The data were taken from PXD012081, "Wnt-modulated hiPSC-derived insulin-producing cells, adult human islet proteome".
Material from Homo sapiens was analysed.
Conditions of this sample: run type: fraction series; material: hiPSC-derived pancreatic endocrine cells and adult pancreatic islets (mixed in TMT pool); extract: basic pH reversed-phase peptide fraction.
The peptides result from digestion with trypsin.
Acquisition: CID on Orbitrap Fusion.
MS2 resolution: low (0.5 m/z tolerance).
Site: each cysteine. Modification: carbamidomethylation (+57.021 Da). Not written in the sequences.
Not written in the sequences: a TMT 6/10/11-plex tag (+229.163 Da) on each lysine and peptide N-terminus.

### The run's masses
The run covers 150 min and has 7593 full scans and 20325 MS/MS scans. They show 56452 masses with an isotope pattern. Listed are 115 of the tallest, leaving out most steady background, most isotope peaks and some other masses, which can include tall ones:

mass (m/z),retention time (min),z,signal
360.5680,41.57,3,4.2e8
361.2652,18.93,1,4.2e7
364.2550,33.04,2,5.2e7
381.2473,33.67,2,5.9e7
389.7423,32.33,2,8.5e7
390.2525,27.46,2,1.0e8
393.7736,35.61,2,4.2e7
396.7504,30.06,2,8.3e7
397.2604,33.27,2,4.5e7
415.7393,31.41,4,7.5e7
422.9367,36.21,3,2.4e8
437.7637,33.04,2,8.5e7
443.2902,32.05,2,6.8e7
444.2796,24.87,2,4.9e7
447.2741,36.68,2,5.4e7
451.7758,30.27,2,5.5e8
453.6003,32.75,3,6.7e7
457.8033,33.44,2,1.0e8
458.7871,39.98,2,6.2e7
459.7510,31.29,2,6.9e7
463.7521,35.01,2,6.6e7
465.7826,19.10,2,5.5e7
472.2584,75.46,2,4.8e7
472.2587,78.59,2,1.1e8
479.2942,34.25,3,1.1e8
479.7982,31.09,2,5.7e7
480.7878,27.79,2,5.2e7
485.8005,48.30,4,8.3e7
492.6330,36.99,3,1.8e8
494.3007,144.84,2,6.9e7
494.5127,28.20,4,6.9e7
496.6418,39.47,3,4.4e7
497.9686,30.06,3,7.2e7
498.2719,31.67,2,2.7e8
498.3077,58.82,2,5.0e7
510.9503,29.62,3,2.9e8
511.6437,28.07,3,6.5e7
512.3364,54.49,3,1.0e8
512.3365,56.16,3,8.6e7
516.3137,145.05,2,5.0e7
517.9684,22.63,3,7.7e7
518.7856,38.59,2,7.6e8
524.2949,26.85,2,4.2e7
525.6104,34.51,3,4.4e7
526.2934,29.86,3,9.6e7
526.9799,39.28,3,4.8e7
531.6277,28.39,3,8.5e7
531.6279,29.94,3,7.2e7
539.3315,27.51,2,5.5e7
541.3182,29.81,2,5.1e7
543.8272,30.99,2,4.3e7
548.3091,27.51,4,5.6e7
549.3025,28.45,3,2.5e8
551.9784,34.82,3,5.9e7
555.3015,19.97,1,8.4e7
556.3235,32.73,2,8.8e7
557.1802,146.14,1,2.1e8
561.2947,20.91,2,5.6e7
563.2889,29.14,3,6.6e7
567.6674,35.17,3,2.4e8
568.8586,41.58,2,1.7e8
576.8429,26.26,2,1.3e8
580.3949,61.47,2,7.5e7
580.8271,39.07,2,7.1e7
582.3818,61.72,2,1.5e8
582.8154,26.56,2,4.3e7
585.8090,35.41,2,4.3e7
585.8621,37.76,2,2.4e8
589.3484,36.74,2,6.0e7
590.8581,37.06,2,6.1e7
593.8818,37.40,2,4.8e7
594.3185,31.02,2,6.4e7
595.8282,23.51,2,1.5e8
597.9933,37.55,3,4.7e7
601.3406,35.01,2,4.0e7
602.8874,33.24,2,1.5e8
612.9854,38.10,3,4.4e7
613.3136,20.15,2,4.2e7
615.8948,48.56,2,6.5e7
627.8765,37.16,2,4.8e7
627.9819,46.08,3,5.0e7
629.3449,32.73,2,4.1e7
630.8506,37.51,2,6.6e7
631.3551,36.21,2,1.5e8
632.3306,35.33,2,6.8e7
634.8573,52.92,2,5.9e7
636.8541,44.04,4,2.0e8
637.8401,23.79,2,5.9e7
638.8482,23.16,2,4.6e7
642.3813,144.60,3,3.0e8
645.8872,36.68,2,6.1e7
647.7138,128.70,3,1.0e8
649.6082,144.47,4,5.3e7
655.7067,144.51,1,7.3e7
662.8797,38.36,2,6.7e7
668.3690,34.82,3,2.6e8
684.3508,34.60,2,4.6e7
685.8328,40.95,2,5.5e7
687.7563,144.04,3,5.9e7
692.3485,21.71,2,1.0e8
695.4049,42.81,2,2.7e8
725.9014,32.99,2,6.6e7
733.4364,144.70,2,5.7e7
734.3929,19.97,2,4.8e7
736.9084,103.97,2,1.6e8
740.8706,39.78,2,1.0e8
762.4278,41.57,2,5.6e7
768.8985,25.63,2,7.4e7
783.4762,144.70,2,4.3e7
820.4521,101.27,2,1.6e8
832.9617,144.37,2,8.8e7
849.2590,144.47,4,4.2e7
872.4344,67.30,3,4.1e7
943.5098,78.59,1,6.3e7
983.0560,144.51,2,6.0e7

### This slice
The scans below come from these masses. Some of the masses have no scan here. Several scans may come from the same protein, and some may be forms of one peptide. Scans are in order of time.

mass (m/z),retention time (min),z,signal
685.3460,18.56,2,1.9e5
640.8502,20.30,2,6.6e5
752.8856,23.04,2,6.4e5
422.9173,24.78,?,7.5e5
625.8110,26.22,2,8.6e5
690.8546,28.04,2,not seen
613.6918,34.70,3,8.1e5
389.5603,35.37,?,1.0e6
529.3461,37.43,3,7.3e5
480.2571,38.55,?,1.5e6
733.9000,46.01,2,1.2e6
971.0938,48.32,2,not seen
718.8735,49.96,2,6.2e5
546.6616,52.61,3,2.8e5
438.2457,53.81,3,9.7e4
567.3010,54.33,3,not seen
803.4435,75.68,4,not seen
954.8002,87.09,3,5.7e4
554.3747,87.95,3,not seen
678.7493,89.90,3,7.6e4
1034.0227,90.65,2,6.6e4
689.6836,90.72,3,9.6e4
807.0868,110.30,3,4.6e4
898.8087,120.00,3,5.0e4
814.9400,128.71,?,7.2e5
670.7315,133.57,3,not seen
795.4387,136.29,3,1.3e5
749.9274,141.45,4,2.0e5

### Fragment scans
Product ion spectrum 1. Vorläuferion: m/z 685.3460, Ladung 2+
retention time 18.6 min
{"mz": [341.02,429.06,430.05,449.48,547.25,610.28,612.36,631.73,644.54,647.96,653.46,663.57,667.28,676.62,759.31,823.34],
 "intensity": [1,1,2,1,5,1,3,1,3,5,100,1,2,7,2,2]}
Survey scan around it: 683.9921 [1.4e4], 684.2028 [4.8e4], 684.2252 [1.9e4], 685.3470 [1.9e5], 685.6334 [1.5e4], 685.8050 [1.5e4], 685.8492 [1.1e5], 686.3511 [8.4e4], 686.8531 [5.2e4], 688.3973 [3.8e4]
First choice: AMDEM[Oxidation]NGK - likely, 75% or AM[Oxidation]DEMNGK - long shot, 15%
From: Heterogeneous nuclear ribonucleoprotein R (HNRNPR, O43390)
Assignments for the leading candidate: -

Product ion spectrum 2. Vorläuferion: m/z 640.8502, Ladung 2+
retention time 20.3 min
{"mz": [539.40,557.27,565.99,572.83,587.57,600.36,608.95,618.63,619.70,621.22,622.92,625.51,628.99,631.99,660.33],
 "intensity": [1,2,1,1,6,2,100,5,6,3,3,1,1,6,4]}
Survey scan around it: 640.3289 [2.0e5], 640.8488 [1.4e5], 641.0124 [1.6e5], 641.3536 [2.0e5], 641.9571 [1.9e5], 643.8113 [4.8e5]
First choice: M[Oxidation]EDGNIK - toss-up, 60% or anything else - toss-up, 40%
From: Integrin alpha-1 (ITGA1, P56199), if the peptide is right
Assignments:
631.99 → parent-H2O++
621.22 → b3

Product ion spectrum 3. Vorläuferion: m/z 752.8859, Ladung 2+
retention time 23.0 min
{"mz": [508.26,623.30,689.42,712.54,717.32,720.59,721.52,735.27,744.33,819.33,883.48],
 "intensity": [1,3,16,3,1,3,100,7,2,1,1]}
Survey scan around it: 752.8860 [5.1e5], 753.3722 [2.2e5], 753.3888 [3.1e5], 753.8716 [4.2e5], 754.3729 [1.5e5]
First choice: SINPGETAPSM[Oxidation]R - toss-up, 60% or anything else - toss-up, 40%
From: Gamma-secretase subunit APH-1B (APH1B, Q8WW43), if the peptide is right
Assignments:
623.30 → b4-H2O

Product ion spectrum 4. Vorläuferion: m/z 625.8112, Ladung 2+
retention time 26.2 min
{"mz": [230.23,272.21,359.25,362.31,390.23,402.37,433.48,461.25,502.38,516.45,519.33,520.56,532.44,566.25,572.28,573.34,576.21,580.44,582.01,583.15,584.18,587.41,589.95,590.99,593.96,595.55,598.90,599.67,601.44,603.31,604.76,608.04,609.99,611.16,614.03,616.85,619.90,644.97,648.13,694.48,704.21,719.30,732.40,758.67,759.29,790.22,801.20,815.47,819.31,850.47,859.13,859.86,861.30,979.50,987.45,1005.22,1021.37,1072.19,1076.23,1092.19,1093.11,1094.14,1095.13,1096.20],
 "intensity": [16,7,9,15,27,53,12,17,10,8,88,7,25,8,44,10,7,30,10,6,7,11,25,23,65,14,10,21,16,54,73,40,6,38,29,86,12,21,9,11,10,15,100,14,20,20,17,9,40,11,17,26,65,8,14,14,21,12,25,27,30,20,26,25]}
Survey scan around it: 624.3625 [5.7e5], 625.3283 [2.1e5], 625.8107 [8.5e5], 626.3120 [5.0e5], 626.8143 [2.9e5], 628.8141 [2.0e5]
First choice: CAAAESWAR - near certain, 99%
From: HEAT repeat-containing protein 5A (HEATR5A, Q86XA9)
Assignments:
732.40 → b5
519.33 → y4
616.85 → parent-H2O++
861.30 → y8
603.31 → b4
819.31 → b6
390.23 → b1
532.44 → b3
790.22 → y7
461.25 → b2
719.30 → y6
362.31 → a1
987.45 → b7-H2O
648.13 → y5

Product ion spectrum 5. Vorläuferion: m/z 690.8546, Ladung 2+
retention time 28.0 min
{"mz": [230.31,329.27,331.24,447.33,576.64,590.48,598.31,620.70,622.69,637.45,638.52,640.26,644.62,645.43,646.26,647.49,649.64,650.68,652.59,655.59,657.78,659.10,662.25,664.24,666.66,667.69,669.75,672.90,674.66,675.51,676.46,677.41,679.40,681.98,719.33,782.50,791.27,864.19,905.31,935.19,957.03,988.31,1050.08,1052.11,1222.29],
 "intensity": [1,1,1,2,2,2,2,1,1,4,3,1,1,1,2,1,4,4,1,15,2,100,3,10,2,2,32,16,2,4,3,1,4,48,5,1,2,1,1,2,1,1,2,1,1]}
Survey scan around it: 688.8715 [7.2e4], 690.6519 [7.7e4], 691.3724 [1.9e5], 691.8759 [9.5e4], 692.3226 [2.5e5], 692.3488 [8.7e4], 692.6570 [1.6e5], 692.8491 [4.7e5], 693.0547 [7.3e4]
First choice: VM[Oxidation]ADELTNSR - very likely, 90%
From: Golgin-45 (BLZF1, Q9H2G9)
Assignments:
681.98 → parent-H2O++
719.33 → y6
662.25 → b4

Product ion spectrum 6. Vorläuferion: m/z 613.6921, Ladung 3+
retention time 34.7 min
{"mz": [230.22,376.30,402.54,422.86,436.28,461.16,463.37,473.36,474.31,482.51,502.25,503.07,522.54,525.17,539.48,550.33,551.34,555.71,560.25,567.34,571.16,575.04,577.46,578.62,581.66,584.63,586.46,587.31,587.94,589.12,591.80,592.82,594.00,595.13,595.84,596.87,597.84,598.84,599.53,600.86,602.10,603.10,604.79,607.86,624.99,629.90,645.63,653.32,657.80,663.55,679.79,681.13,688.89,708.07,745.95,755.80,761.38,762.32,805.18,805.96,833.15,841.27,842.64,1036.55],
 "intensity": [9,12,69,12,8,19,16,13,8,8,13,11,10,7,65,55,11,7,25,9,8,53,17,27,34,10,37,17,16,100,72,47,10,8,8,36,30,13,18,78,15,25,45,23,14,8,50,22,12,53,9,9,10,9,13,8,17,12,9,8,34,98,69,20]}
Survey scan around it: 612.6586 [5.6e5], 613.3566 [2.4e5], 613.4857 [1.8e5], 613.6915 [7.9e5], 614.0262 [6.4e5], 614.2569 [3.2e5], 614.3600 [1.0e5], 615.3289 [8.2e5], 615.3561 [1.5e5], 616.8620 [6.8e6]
First choice: TKDCNVISSK - near certain, 99%
From: Bridge-like lipid transfer protein family member 3A (BLTP3A, Q6BDS2)
Assignments:
589.12 → b6++
402.54 → b3++
539.48 → b5++
550.33 → y3
663.55 → y4
645.63 → b7++
607.86 → parent-H2O+++
1036.55 → y7
463.37 → y2
376.30 → y1
551.34 → y3 isotope
688.89 → b8++
482.51 → b4++

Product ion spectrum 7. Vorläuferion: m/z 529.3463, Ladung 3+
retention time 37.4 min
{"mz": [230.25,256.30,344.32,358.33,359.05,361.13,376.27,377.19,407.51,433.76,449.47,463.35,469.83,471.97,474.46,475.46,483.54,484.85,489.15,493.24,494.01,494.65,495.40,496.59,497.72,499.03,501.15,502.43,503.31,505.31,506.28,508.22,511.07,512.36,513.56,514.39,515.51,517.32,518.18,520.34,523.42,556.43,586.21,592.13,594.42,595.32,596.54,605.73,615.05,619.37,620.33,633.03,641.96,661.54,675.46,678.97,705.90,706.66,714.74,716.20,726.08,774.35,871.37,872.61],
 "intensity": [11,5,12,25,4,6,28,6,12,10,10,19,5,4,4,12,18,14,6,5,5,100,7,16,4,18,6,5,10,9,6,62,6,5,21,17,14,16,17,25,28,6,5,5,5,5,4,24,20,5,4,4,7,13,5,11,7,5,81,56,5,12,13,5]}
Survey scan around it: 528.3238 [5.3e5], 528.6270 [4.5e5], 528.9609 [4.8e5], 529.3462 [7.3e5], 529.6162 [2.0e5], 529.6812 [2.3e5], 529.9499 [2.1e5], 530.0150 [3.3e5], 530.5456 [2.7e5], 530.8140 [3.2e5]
First choice: QKPIEGVK - near certain, 98%
From: Iron-sulfur cluster transfer protein NUBPL (NUBPL, Q8TB37)
Assignments:
376.27 → y1
615.05 → y7++
463.35 → b4++
661.54 → y4
475.46 → y2
556.43 → b6++
377.19 → y1 isotope

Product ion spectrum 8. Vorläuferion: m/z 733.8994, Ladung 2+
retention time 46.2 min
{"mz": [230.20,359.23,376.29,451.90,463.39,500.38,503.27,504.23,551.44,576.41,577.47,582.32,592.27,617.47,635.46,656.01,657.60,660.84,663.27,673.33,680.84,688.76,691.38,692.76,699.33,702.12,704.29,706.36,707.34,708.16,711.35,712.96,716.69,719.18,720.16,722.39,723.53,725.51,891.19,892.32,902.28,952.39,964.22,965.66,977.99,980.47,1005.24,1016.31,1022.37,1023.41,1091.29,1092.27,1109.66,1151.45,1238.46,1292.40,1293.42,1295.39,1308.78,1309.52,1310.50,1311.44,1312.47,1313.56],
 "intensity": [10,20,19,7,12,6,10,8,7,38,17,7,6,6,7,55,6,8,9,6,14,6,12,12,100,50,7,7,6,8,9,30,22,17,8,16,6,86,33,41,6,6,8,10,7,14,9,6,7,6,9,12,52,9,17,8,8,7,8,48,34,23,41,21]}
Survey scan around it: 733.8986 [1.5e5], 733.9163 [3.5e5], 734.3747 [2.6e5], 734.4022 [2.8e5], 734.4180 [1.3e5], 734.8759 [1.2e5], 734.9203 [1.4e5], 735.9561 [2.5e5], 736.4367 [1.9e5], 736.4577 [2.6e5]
First choice: SGECIDISK - near certain, 99%
From: Very low-density lipoprotein receptor (VLDLR, P98155)
Assignments:
576.41 → y3
891.19 → b6
359.23 → y1-NH3
376.29 → y1
577.47 → y3 isotope
691.38 → y4
463.39 → y2
503.27 → b3
1091.29 → b8
663.27 → b4
635.46 → a4
673.33 → y4-H2O

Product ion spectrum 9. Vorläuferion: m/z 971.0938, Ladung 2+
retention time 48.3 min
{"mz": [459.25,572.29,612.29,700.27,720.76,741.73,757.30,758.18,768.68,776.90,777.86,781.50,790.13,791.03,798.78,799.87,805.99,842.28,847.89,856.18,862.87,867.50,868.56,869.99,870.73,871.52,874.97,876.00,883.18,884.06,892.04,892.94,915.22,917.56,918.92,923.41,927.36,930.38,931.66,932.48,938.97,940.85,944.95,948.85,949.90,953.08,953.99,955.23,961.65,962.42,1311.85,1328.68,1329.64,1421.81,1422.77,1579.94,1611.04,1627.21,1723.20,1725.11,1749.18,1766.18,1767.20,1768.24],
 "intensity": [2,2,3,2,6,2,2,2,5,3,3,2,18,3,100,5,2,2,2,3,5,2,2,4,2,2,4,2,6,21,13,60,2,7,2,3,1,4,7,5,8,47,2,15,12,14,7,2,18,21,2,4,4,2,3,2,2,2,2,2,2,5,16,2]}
First choice: DNIQGITKPAIRR via the M+1 peak - very likely, 95%
From: Histone H4 (H4C1, P62805)
Assignments:
798.78 → y12++
962.42 → parent-NH3++
961.65 → parent-H2O++
1766.18 → b12
1328.68 → b8
1329.64 → b8 isotope
612.29 → y5
700.27 → b4
572.29 → b3

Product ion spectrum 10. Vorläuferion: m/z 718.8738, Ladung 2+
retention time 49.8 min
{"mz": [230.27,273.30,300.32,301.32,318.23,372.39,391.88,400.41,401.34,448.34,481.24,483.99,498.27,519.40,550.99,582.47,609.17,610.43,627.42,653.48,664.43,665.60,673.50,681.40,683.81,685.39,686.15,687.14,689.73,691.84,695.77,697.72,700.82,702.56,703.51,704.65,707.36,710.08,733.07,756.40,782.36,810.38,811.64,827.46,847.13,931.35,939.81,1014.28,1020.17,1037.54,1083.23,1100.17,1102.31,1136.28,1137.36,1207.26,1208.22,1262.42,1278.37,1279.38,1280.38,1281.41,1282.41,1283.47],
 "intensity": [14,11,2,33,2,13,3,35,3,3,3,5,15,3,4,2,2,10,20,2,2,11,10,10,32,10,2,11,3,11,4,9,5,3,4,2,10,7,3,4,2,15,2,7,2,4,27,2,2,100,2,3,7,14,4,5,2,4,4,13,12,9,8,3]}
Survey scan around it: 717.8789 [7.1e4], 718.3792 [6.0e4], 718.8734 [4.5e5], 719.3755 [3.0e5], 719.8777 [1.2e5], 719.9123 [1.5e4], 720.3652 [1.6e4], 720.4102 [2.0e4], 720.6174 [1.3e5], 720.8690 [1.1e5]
First choice: AVPLAEEYCR - near certain, 99%
From: Inactive ADP-ribosyltransferase ARH2 (ADPRHL1, Q8NDY3)
Assignments:
1037.54 → y8
400.41 → b2
301.32 → b1
939.81 → b7
627.42 → y4
810.38 → b6 or y6-NH3
498.27 → y3
372.39 → a2
273.30 → a1
681.40 → b5
610.43 → b4
710.08 → parent-H2O++
827.46 → y6
756.40 → y5
481.24 → y3-NH3
401.34 → b2 isotope
519.40 → y8++
318.23 → y2-NH3
582.47 → a4
653.48 → a5

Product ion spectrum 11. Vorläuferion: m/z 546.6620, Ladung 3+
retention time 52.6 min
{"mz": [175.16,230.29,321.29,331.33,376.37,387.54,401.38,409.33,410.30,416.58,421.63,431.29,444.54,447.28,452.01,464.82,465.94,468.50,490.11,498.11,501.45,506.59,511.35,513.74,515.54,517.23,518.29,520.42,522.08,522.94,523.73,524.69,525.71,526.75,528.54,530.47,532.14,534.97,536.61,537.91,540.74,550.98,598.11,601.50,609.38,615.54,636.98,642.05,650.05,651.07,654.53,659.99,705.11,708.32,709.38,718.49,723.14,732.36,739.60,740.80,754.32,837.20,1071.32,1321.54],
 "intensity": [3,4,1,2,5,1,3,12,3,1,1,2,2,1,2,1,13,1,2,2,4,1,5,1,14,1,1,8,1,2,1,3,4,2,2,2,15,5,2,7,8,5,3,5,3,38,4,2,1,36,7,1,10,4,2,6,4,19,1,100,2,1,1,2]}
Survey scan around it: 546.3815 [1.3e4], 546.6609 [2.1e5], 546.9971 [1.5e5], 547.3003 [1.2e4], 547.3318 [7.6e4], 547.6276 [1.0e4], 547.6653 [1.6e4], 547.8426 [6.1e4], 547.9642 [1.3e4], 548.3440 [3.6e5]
First choice: TIKEVAEAYR - near certain, 99%
From: Mitochondrial 10-formyltetrahydrofolate dehydrogenase (ALDH1L2, Q3SY69)
Assignments:
615.54 → b7++
651.07 → b8++
732.36 → b9++
515.54 → b5++
465.94 → b4++
409.33 → y3
540.74 → parent-H2O+++
654.53 → y9++
550.98 → b6++
708.32 → y6
598.11 → y8++
401.38 → b3++
609.38 → y5
175.16 → y1
410.30 → y3 isotope
709.38 → y6 isotope

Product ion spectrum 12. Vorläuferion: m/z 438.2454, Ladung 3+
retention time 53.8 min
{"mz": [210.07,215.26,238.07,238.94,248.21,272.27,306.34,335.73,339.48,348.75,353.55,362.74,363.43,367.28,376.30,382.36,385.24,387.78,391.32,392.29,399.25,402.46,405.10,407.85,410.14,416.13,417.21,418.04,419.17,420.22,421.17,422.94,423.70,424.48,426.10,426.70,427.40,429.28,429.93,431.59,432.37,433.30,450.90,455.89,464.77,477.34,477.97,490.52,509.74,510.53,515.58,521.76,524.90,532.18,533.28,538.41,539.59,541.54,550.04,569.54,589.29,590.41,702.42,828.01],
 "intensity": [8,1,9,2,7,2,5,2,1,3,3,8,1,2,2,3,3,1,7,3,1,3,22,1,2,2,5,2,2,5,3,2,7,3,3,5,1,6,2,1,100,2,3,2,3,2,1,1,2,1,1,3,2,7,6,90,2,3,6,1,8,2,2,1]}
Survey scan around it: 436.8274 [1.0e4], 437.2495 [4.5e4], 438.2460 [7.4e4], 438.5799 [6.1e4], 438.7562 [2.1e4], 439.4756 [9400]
First choice: NMNLPEIPR - very likely, 85% or anything else - long shot, 15%
From: AP-3 complex subunit sigma-1 (AP3S1, Q92572)
Assignments:
432.37 → parent-H2O+++
238.07 → b2++
589.29 → b3
362.74 → y6++
306.34 → y5++
464.77 → b6++
385.24 → y3
272.27 → y2
367.28 → y3-H2O
590.41 → b3 isotope

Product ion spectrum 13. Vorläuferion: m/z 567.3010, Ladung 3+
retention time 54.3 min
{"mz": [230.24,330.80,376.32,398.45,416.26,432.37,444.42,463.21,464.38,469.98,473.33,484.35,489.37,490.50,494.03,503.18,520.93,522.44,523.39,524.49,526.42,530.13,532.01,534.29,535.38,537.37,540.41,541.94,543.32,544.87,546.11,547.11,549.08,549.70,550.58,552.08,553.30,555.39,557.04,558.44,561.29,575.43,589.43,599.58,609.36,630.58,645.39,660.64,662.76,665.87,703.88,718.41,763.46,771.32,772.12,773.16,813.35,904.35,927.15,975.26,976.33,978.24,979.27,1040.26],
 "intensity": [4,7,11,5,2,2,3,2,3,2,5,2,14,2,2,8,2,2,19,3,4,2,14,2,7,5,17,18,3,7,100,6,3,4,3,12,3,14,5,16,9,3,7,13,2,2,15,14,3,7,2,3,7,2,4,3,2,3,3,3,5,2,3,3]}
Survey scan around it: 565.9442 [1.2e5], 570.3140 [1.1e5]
First choice: SADYM[Oxidation]NLHFK - near certain, 99%
From: Protein unc-13 homolog B (UNC13B, O14795) (or a close relative)
Assignments:
523.39 → y2
660.64 → y3
599.58 → y7++
376.32 → y1
561.29 → parent-H2O+++
503.18 → b3
589.43 → b8++
444.42 → y5++
464.38 → b6++
524.49 → y2 isotope
520.93 → b7++
813.35 → b5

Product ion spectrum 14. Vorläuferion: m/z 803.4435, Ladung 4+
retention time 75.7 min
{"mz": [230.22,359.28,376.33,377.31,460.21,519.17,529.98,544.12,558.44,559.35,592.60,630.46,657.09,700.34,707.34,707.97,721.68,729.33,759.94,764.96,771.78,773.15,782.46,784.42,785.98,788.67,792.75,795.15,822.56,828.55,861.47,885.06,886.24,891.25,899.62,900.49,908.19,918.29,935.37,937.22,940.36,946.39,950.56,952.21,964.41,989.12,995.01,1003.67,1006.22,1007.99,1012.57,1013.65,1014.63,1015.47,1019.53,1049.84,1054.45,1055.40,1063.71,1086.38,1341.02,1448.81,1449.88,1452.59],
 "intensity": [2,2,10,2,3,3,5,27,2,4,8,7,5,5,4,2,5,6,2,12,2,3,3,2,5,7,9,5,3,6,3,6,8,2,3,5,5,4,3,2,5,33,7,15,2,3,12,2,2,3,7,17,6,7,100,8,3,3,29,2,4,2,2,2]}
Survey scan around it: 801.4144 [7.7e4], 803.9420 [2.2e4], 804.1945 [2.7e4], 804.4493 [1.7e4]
First choice: none found

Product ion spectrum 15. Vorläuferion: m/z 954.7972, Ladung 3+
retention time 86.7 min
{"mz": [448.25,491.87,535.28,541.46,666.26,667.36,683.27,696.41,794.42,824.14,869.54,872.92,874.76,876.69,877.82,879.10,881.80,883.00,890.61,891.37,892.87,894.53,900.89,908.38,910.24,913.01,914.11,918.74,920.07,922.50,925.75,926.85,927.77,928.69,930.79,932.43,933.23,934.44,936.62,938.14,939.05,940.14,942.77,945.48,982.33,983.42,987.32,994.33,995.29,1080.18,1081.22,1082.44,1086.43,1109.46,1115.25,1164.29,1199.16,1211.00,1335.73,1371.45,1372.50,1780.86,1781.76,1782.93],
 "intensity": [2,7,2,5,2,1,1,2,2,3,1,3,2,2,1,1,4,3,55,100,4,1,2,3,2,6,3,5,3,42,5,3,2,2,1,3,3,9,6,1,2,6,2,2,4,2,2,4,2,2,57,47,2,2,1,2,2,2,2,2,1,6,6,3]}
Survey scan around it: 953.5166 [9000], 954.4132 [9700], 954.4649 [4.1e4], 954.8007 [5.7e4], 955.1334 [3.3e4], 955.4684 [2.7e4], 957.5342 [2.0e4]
First choice: TTTYTQGVPPSQGDLEYQMSTTAR via the M+1 peak - toss-up, 55% or TTTYTQGVPPSQ[Deamidated]GDLEYQMSTTAR - long shot, 20% or TTTYTQ[Deamidated]GVPPSQGDLEYQMSTTAR - long shot, 10% or anything else - long shot, 15%
From: Junction plakoglobin (JUP, P14923)
Assignments for the leading candidate:
891.37 → y16++
1081.22 → b8
1780.86 → y16
1781.76 → y16 isotope
982.33 → b7
908.38 → b6-NH3
1086.43 → y9
794.42 → y7
983.42 → b7 isotope
696.41 → b4
1164.29 → b19++

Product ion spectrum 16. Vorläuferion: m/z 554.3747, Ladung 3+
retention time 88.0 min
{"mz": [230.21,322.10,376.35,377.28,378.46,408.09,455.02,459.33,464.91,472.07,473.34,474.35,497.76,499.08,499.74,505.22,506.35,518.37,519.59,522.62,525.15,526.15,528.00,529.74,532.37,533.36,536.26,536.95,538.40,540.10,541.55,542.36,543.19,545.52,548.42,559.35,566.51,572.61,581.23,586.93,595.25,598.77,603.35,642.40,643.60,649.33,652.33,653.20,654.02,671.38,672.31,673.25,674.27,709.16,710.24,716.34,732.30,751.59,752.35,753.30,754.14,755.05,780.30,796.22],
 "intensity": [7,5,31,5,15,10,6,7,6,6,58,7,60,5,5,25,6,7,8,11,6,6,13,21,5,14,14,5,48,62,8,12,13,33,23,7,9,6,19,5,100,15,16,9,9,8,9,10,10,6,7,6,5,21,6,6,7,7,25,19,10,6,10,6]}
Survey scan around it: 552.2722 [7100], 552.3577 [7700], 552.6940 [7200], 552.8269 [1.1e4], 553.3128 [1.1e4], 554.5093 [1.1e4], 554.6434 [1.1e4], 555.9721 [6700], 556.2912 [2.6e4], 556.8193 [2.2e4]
First choice: no peptide assigned

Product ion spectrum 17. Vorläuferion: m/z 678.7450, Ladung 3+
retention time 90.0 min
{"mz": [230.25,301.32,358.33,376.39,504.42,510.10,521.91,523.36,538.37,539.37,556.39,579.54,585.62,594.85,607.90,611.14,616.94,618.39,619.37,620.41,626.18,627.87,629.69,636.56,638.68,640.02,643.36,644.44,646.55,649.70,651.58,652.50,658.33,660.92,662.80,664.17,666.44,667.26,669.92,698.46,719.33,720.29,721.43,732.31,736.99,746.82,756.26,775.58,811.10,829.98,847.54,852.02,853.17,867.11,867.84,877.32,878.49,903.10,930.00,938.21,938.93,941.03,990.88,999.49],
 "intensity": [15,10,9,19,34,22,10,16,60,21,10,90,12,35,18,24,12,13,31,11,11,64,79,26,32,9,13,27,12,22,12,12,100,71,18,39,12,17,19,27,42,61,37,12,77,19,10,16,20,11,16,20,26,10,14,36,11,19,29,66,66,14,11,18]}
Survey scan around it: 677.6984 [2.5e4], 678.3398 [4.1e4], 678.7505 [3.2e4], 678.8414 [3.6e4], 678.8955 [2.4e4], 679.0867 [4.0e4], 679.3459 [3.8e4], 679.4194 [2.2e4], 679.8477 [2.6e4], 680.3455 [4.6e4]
First choice: ALAAEKDGTPVFK - near certain, 99%
From: Mitochondrial 10-formyltetrahydrofolate dehydrogenase (ALDH1L2, Q3SY69)
Assignments:
658.33 → b9++
579.54 → b7++
538.37 → b4-H2O
719.33 → y4
877.32 → y6
539.37 → b4-H2O isotope
811.10 → y11++
376.39 → y1
607.90 → b8++
775.58 → y10++
523.36 → y2
867.84 → y12++
829.98 → b12++
878.49 → y6 isotope
521.91 → b6++
301.32 → b1
556.39 → b4
358.33 → y1-H2O

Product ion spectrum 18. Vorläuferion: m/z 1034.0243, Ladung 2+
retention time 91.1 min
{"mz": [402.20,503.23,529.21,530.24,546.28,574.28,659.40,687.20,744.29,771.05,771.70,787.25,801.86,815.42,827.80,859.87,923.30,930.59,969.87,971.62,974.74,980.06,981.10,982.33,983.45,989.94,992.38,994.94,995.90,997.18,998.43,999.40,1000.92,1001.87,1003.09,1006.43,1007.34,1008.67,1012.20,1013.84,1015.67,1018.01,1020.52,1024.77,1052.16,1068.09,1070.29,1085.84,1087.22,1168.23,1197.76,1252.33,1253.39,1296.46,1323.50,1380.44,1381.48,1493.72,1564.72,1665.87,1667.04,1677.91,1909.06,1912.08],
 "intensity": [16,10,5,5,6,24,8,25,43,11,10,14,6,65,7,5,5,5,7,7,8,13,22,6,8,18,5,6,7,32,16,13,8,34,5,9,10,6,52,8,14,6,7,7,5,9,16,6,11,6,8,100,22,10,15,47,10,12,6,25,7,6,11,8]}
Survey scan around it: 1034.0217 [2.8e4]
First choice: GDTALGAPSAPEAFYAGSR - near certain, 99%
From: RNA-binding protein MEX3D (MEX3D, Q86XN8)
Assignments:
1252.33 → y12
815.42 → b7
1380.44 → y14
744.29 → b6
997.18 → y9
687.20 → b5
1665.87 → y17
574.28 → b4
1253.39 → y12 isotope
1070.29 → b10
402.20 → b2
1323.50 → y13
787.25 → a7
1493.72 → y15
771.05 → y7
1296.46 → b12
503.23 → b3
1381.48 → y14 isotope
1068.09 → y10
659.40 → a5
1667.04 → y17 isotope
1024.77 → parent-H2O++
1564.72 → y16
546.28 → a4
1677.91 → b15

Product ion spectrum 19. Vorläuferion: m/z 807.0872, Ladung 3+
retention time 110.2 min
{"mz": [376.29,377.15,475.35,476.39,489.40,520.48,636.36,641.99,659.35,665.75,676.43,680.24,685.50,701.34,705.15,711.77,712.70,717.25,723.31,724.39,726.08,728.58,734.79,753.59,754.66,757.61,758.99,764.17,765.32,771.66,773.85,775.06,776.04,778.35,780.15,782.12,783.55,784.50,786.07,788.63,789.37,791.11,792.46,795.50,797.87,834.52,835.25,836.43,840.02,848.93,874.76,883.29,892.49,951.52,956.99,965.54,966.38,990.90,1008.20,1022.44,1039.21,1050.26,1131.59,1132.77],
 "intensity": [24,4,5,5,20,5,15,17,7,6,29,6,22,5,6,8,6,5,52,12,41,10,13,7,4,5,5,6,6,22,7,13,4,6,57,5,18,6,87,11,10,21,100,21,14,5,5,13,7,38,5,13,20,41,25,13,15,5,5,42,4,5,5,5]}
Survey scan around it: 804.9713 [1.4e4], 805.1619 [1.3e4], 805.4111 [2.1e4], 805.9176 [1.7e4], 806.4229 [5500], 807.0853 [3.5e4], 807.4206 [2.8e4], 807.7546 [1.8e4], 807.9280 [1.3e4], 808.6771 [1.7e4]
First choice: SHILEDDENSVDISM[Oxidation]LK - near certain, 99%
From: WD repeat and HMG-box DNA-binding protein 1 (WDHD1, O75717)
Assignments:
792.46 → b12++
723.31 → y4
1022.44 → b16++
951.52 → y6
726.08 → b11-H2O++
848.93 → b13++
676.43 → b10-H2O++
956.99 → b15-H2O++
376.29 → y1
685.50 → b10++
892.49 → b14++
489.40 → y2
783.55 → b12-H2O++
641.99 → b9++
636.36 → y3
966.38 → b15++
836.43 → y5
734.79 → b11++
724.39 → y4 isotope
377.15 → y1 isotope

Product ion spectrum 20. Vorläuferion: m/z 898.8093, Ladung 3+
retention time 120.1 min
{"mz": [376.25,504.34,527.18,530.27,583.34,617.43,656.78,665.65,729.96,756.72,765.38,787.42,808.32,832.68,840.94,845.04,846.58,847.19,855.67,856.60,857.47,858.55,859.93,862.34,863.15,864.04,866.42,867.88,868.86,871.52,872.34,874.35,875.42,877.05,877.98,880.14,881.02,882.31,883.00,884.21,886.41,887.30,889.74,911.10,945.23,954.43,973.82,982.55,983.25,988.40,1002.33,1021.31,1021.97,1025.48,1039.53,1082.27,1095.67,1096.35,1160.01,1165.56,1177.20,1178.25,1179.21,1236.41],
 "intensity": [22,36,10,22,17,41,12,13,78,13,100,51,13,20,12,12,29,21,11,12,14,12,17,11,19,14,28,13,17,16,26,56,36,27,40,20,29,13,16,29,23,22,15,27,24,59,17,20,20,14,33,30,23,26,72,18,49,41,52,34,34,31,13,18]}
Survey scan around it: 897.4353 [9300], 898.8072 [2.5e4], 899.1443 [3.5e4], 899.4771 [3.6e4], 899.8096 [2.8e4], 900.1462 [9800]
First choice: VHVGGCDQTFQAYQSGLLQK - near certain, 99%
From: Thioredoxin reductase 3 (TXNRD3, Q86VQ6)
Assignments:
765.38 → b12++
729.96 → b11++
1039.53 → b17++
954.43 → b7 or b15++
874.35 → y6
1160.01 → b19++
787.42 → y5
1096.35 → b18++
617.43 → y3
504.34 → y2
875.42 → y6 isotope
1165.56 → y8
1002.33 → y7
911.10 → b14++
376.25 → y1
847.19 → b13++
983.25 → b16++
1082.27 → b8
583.34 → y8++ or b9-H2O++
857.47 → y6-NH3
665.65 → b10++
656.78 → b10-H2O++

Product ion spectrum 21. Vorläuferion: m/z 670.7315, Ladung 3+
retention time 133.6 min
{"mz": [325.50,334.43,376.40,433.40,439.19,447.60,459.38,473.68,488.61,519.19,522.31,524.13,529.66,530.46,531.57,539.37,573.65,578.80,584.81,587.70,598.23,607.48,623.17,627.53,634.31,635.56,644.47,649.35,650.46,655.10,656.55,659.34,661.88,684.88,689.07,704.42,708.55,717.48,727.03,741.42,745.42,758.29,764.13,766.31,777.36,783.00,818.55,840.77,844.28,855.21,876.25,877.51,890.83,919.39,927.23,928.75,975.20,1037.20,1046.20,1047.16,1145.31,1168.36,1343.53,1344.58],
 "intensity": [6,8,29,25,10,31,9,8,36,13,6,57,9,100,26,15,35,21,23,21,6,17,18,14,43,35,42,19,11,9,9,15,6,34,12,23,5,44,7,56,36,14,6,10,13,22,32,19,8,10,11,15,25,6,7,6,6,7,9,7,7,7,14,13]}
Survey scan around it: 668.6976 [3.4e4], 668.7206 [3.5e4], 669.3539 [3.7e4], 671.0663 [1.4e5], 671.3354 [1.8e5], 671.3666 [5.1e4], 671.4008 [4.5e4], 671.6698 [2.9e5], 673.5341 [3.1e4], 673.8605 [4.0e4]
First choice: TPYLGDVAVVVHPGK - near certain, 99%
From: Dihydropyrimidinase-related protein 5 (DPYSL5, Q9BPU6)
Assignments:
530.46 → y3
524.13 → b8++
488.61 → b7++
573.65 → b9++
376.40 → y1
531.57 → y3 isotope
433.40 → y2
704.42 → b4
783.00 → y13-H2O++
840.77 → y14++
623.17 → b10++
334.43 → y4++

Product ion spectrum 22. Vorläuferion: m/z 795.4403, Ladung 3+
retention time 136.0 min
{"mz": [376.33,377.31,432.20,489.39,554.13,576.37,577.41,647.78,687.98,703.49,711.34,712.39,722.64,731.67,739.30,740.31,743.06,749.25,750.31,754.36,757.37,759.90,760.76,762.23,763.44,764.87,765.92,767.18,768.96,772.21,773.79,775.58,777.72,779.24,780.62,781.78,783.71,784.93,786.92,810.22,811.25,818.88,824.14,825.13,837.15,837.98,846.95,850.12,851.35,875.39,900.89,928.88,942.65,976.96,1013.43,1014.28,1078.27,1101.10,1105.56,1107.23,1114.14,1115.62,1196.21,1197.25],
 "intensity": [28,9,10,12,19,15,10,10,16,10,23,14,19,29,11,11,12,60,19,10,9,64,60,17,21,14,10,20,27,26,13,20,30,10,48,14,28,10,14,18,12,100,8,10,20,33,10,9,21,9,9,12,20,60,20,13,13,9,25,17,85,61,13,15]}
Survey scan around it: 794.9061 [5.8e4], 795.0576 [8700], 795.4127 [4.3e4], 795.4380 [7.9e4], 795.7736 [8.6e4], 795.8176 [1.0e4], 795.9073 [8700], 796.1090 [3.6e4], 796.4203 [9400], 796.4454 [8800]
First choice: EFQDKGPNSVLPLYYR - near certain, 98%
From: Biotin--protein ligase (HLCS, P50747)
Assignments:
818.88 → y12++
749.25 → b4
780.62 → b10++
731.67 → b9++
1105.56 → b15++
711.34 → y5
942.65 → b13++
750.31 → b4 isotope
687.98 → b8++
712.39 → y5 isotope

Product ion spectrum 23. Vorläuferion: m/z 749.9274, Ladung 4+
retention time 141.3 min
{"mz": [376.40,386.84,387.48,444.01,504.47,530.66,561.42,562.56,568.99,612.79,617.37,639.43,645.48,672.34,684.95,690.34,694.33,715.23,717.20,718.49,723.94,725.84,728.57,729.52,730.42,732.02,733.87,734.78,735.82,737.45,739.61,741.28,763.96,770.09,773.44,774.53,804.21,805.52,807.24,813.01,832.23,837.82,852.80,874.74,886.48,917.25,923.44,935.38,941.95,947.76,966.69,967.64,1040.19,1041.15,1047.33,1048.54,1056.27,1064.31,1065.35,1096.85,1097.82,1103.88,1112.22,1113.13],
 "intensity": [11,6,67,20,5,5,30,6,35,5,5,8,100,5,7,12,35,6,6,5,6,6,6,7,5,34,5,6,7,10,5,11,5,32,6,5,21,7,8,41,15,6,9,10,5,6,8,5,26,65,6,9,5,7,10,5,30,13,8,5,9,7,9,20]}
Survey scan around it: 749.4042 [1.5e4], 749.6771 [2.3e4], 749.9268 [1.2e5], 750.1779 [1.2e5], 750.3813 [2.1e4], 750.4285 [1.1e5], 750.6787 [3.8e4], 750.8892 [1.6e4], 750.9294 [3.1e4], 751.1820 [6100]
First choice: AKDLPTFKDNDFLNEGQK - near certain, 99%
From: Phosphatidylinositol 5-phosphate 4-kinase type-2 beta (PIP4K2B, P78356)
Assignments:
645.48 → b11+++
387.48 → b3++
813.01 → b15+++
568.99 → b9+++
694.33 → b12+++
732.02 → b13+++
770.09 → b14+++
561.42 → y3
1056.27 → y14++
804.21 → y5
444.01 → b4++
1064.31 → y7
690.34 → y4
376.40 → y1
874.74 → b17+++ or y11-H2O++
852.80 → b9++
1065.35 → y7 isotope
773.44 → b3
562.56 → y3 isotope
504.47 → y2
886.48 → b4

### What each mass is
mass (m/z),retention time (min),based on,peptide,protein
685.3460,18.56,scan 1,AMDEM[Oxidation]NGK (site uncertain),HNRNPR
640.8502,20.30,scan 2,M[Oxidation]EDGNIK (uncertain),"ITGA1, if the peptide is right"
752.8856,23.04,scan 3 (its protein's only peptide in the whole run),SINPGETAPSM[Oxidation]R (uncertain),"APH1B, if the peptide is right (rests on one peptide)"
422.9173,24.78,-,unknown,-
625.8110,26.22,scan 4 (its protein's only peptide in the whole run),CAAAESWAR,HEATR5A (rests on one peptide)
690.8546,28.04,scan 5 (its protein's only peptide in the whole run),VM[Oxidation]ADELTNSR,BLZF1 (rests on one peptide)
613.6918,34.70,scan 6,TKDCNVISSK,BLTP3A
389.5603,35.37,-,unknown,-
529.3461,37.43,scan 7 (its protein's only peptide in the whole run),QKPIEGVK,NUBPL (rests on one peptide)
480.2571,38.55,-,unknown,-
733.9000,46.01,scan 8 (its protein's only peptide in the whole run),SGECIDISK,VLDLR (rests on one peptide)
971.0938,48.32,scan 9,DNIQGITKPAIRR via the M+1 peak,H4C1
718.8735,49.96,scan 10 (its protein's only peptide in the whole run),AVPLAEEYCR,ADPRHL1 (rests on one peptide)
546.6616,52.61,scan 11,TIKEVAEAYR,ALDH1L2
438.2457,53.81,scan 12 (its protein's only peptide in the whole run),NMNLPEIPR,AP3S1 (rests on one peptide)
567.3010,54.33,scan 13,SADYM[Oxidation]NLHFK,UNC13B (or a close relative)
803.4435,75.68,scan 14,unknown,-
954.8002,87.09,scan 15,TTTYTQGVPPSQGDLEYQMSTTAR via the M+1 peak (modification uncertain),JUP
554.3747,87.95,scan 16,unknown,-
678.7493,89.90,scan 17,ALAAEKDGTPVFK,ALDH1L2
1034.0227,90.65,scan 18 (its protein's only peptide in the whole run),GDTALGAPSAPEAFYAGSR,MEX3D (rests on one peptide)
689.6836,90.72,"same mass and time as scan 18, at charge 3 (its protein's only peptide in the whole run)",GDTALGAPSAPEAFYAGSR,MEX3D (rests on one peptide)
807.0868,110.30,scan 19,SHILEDDENSVDISM[Oxidation]LK,WDHD1
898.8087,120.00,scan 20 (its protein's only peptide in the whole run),VHVGGCDQTFQAYQSGLLQK,TXNRD3 (rests on one peptide)
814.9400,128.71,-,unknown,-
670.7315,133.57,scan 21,TPYLGDVAVVVHPGK,DPYSL5
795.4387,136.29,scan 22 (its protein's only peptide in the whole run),EFQDKGPNSVLPLYYR,HLCS (rests on one peptide)
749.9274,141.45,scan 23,AKDLPTFKDNDFLNEGQK,PIP4K2B

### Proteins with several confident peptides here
- Scans 11 and 17: 2 peptides of Mitochondrial 10-formyltetrahydrofolate dehydrogenase (ALDH1L2, Q3SY69). These scans cover residues 65-77 and 87-96 of its 923 residues.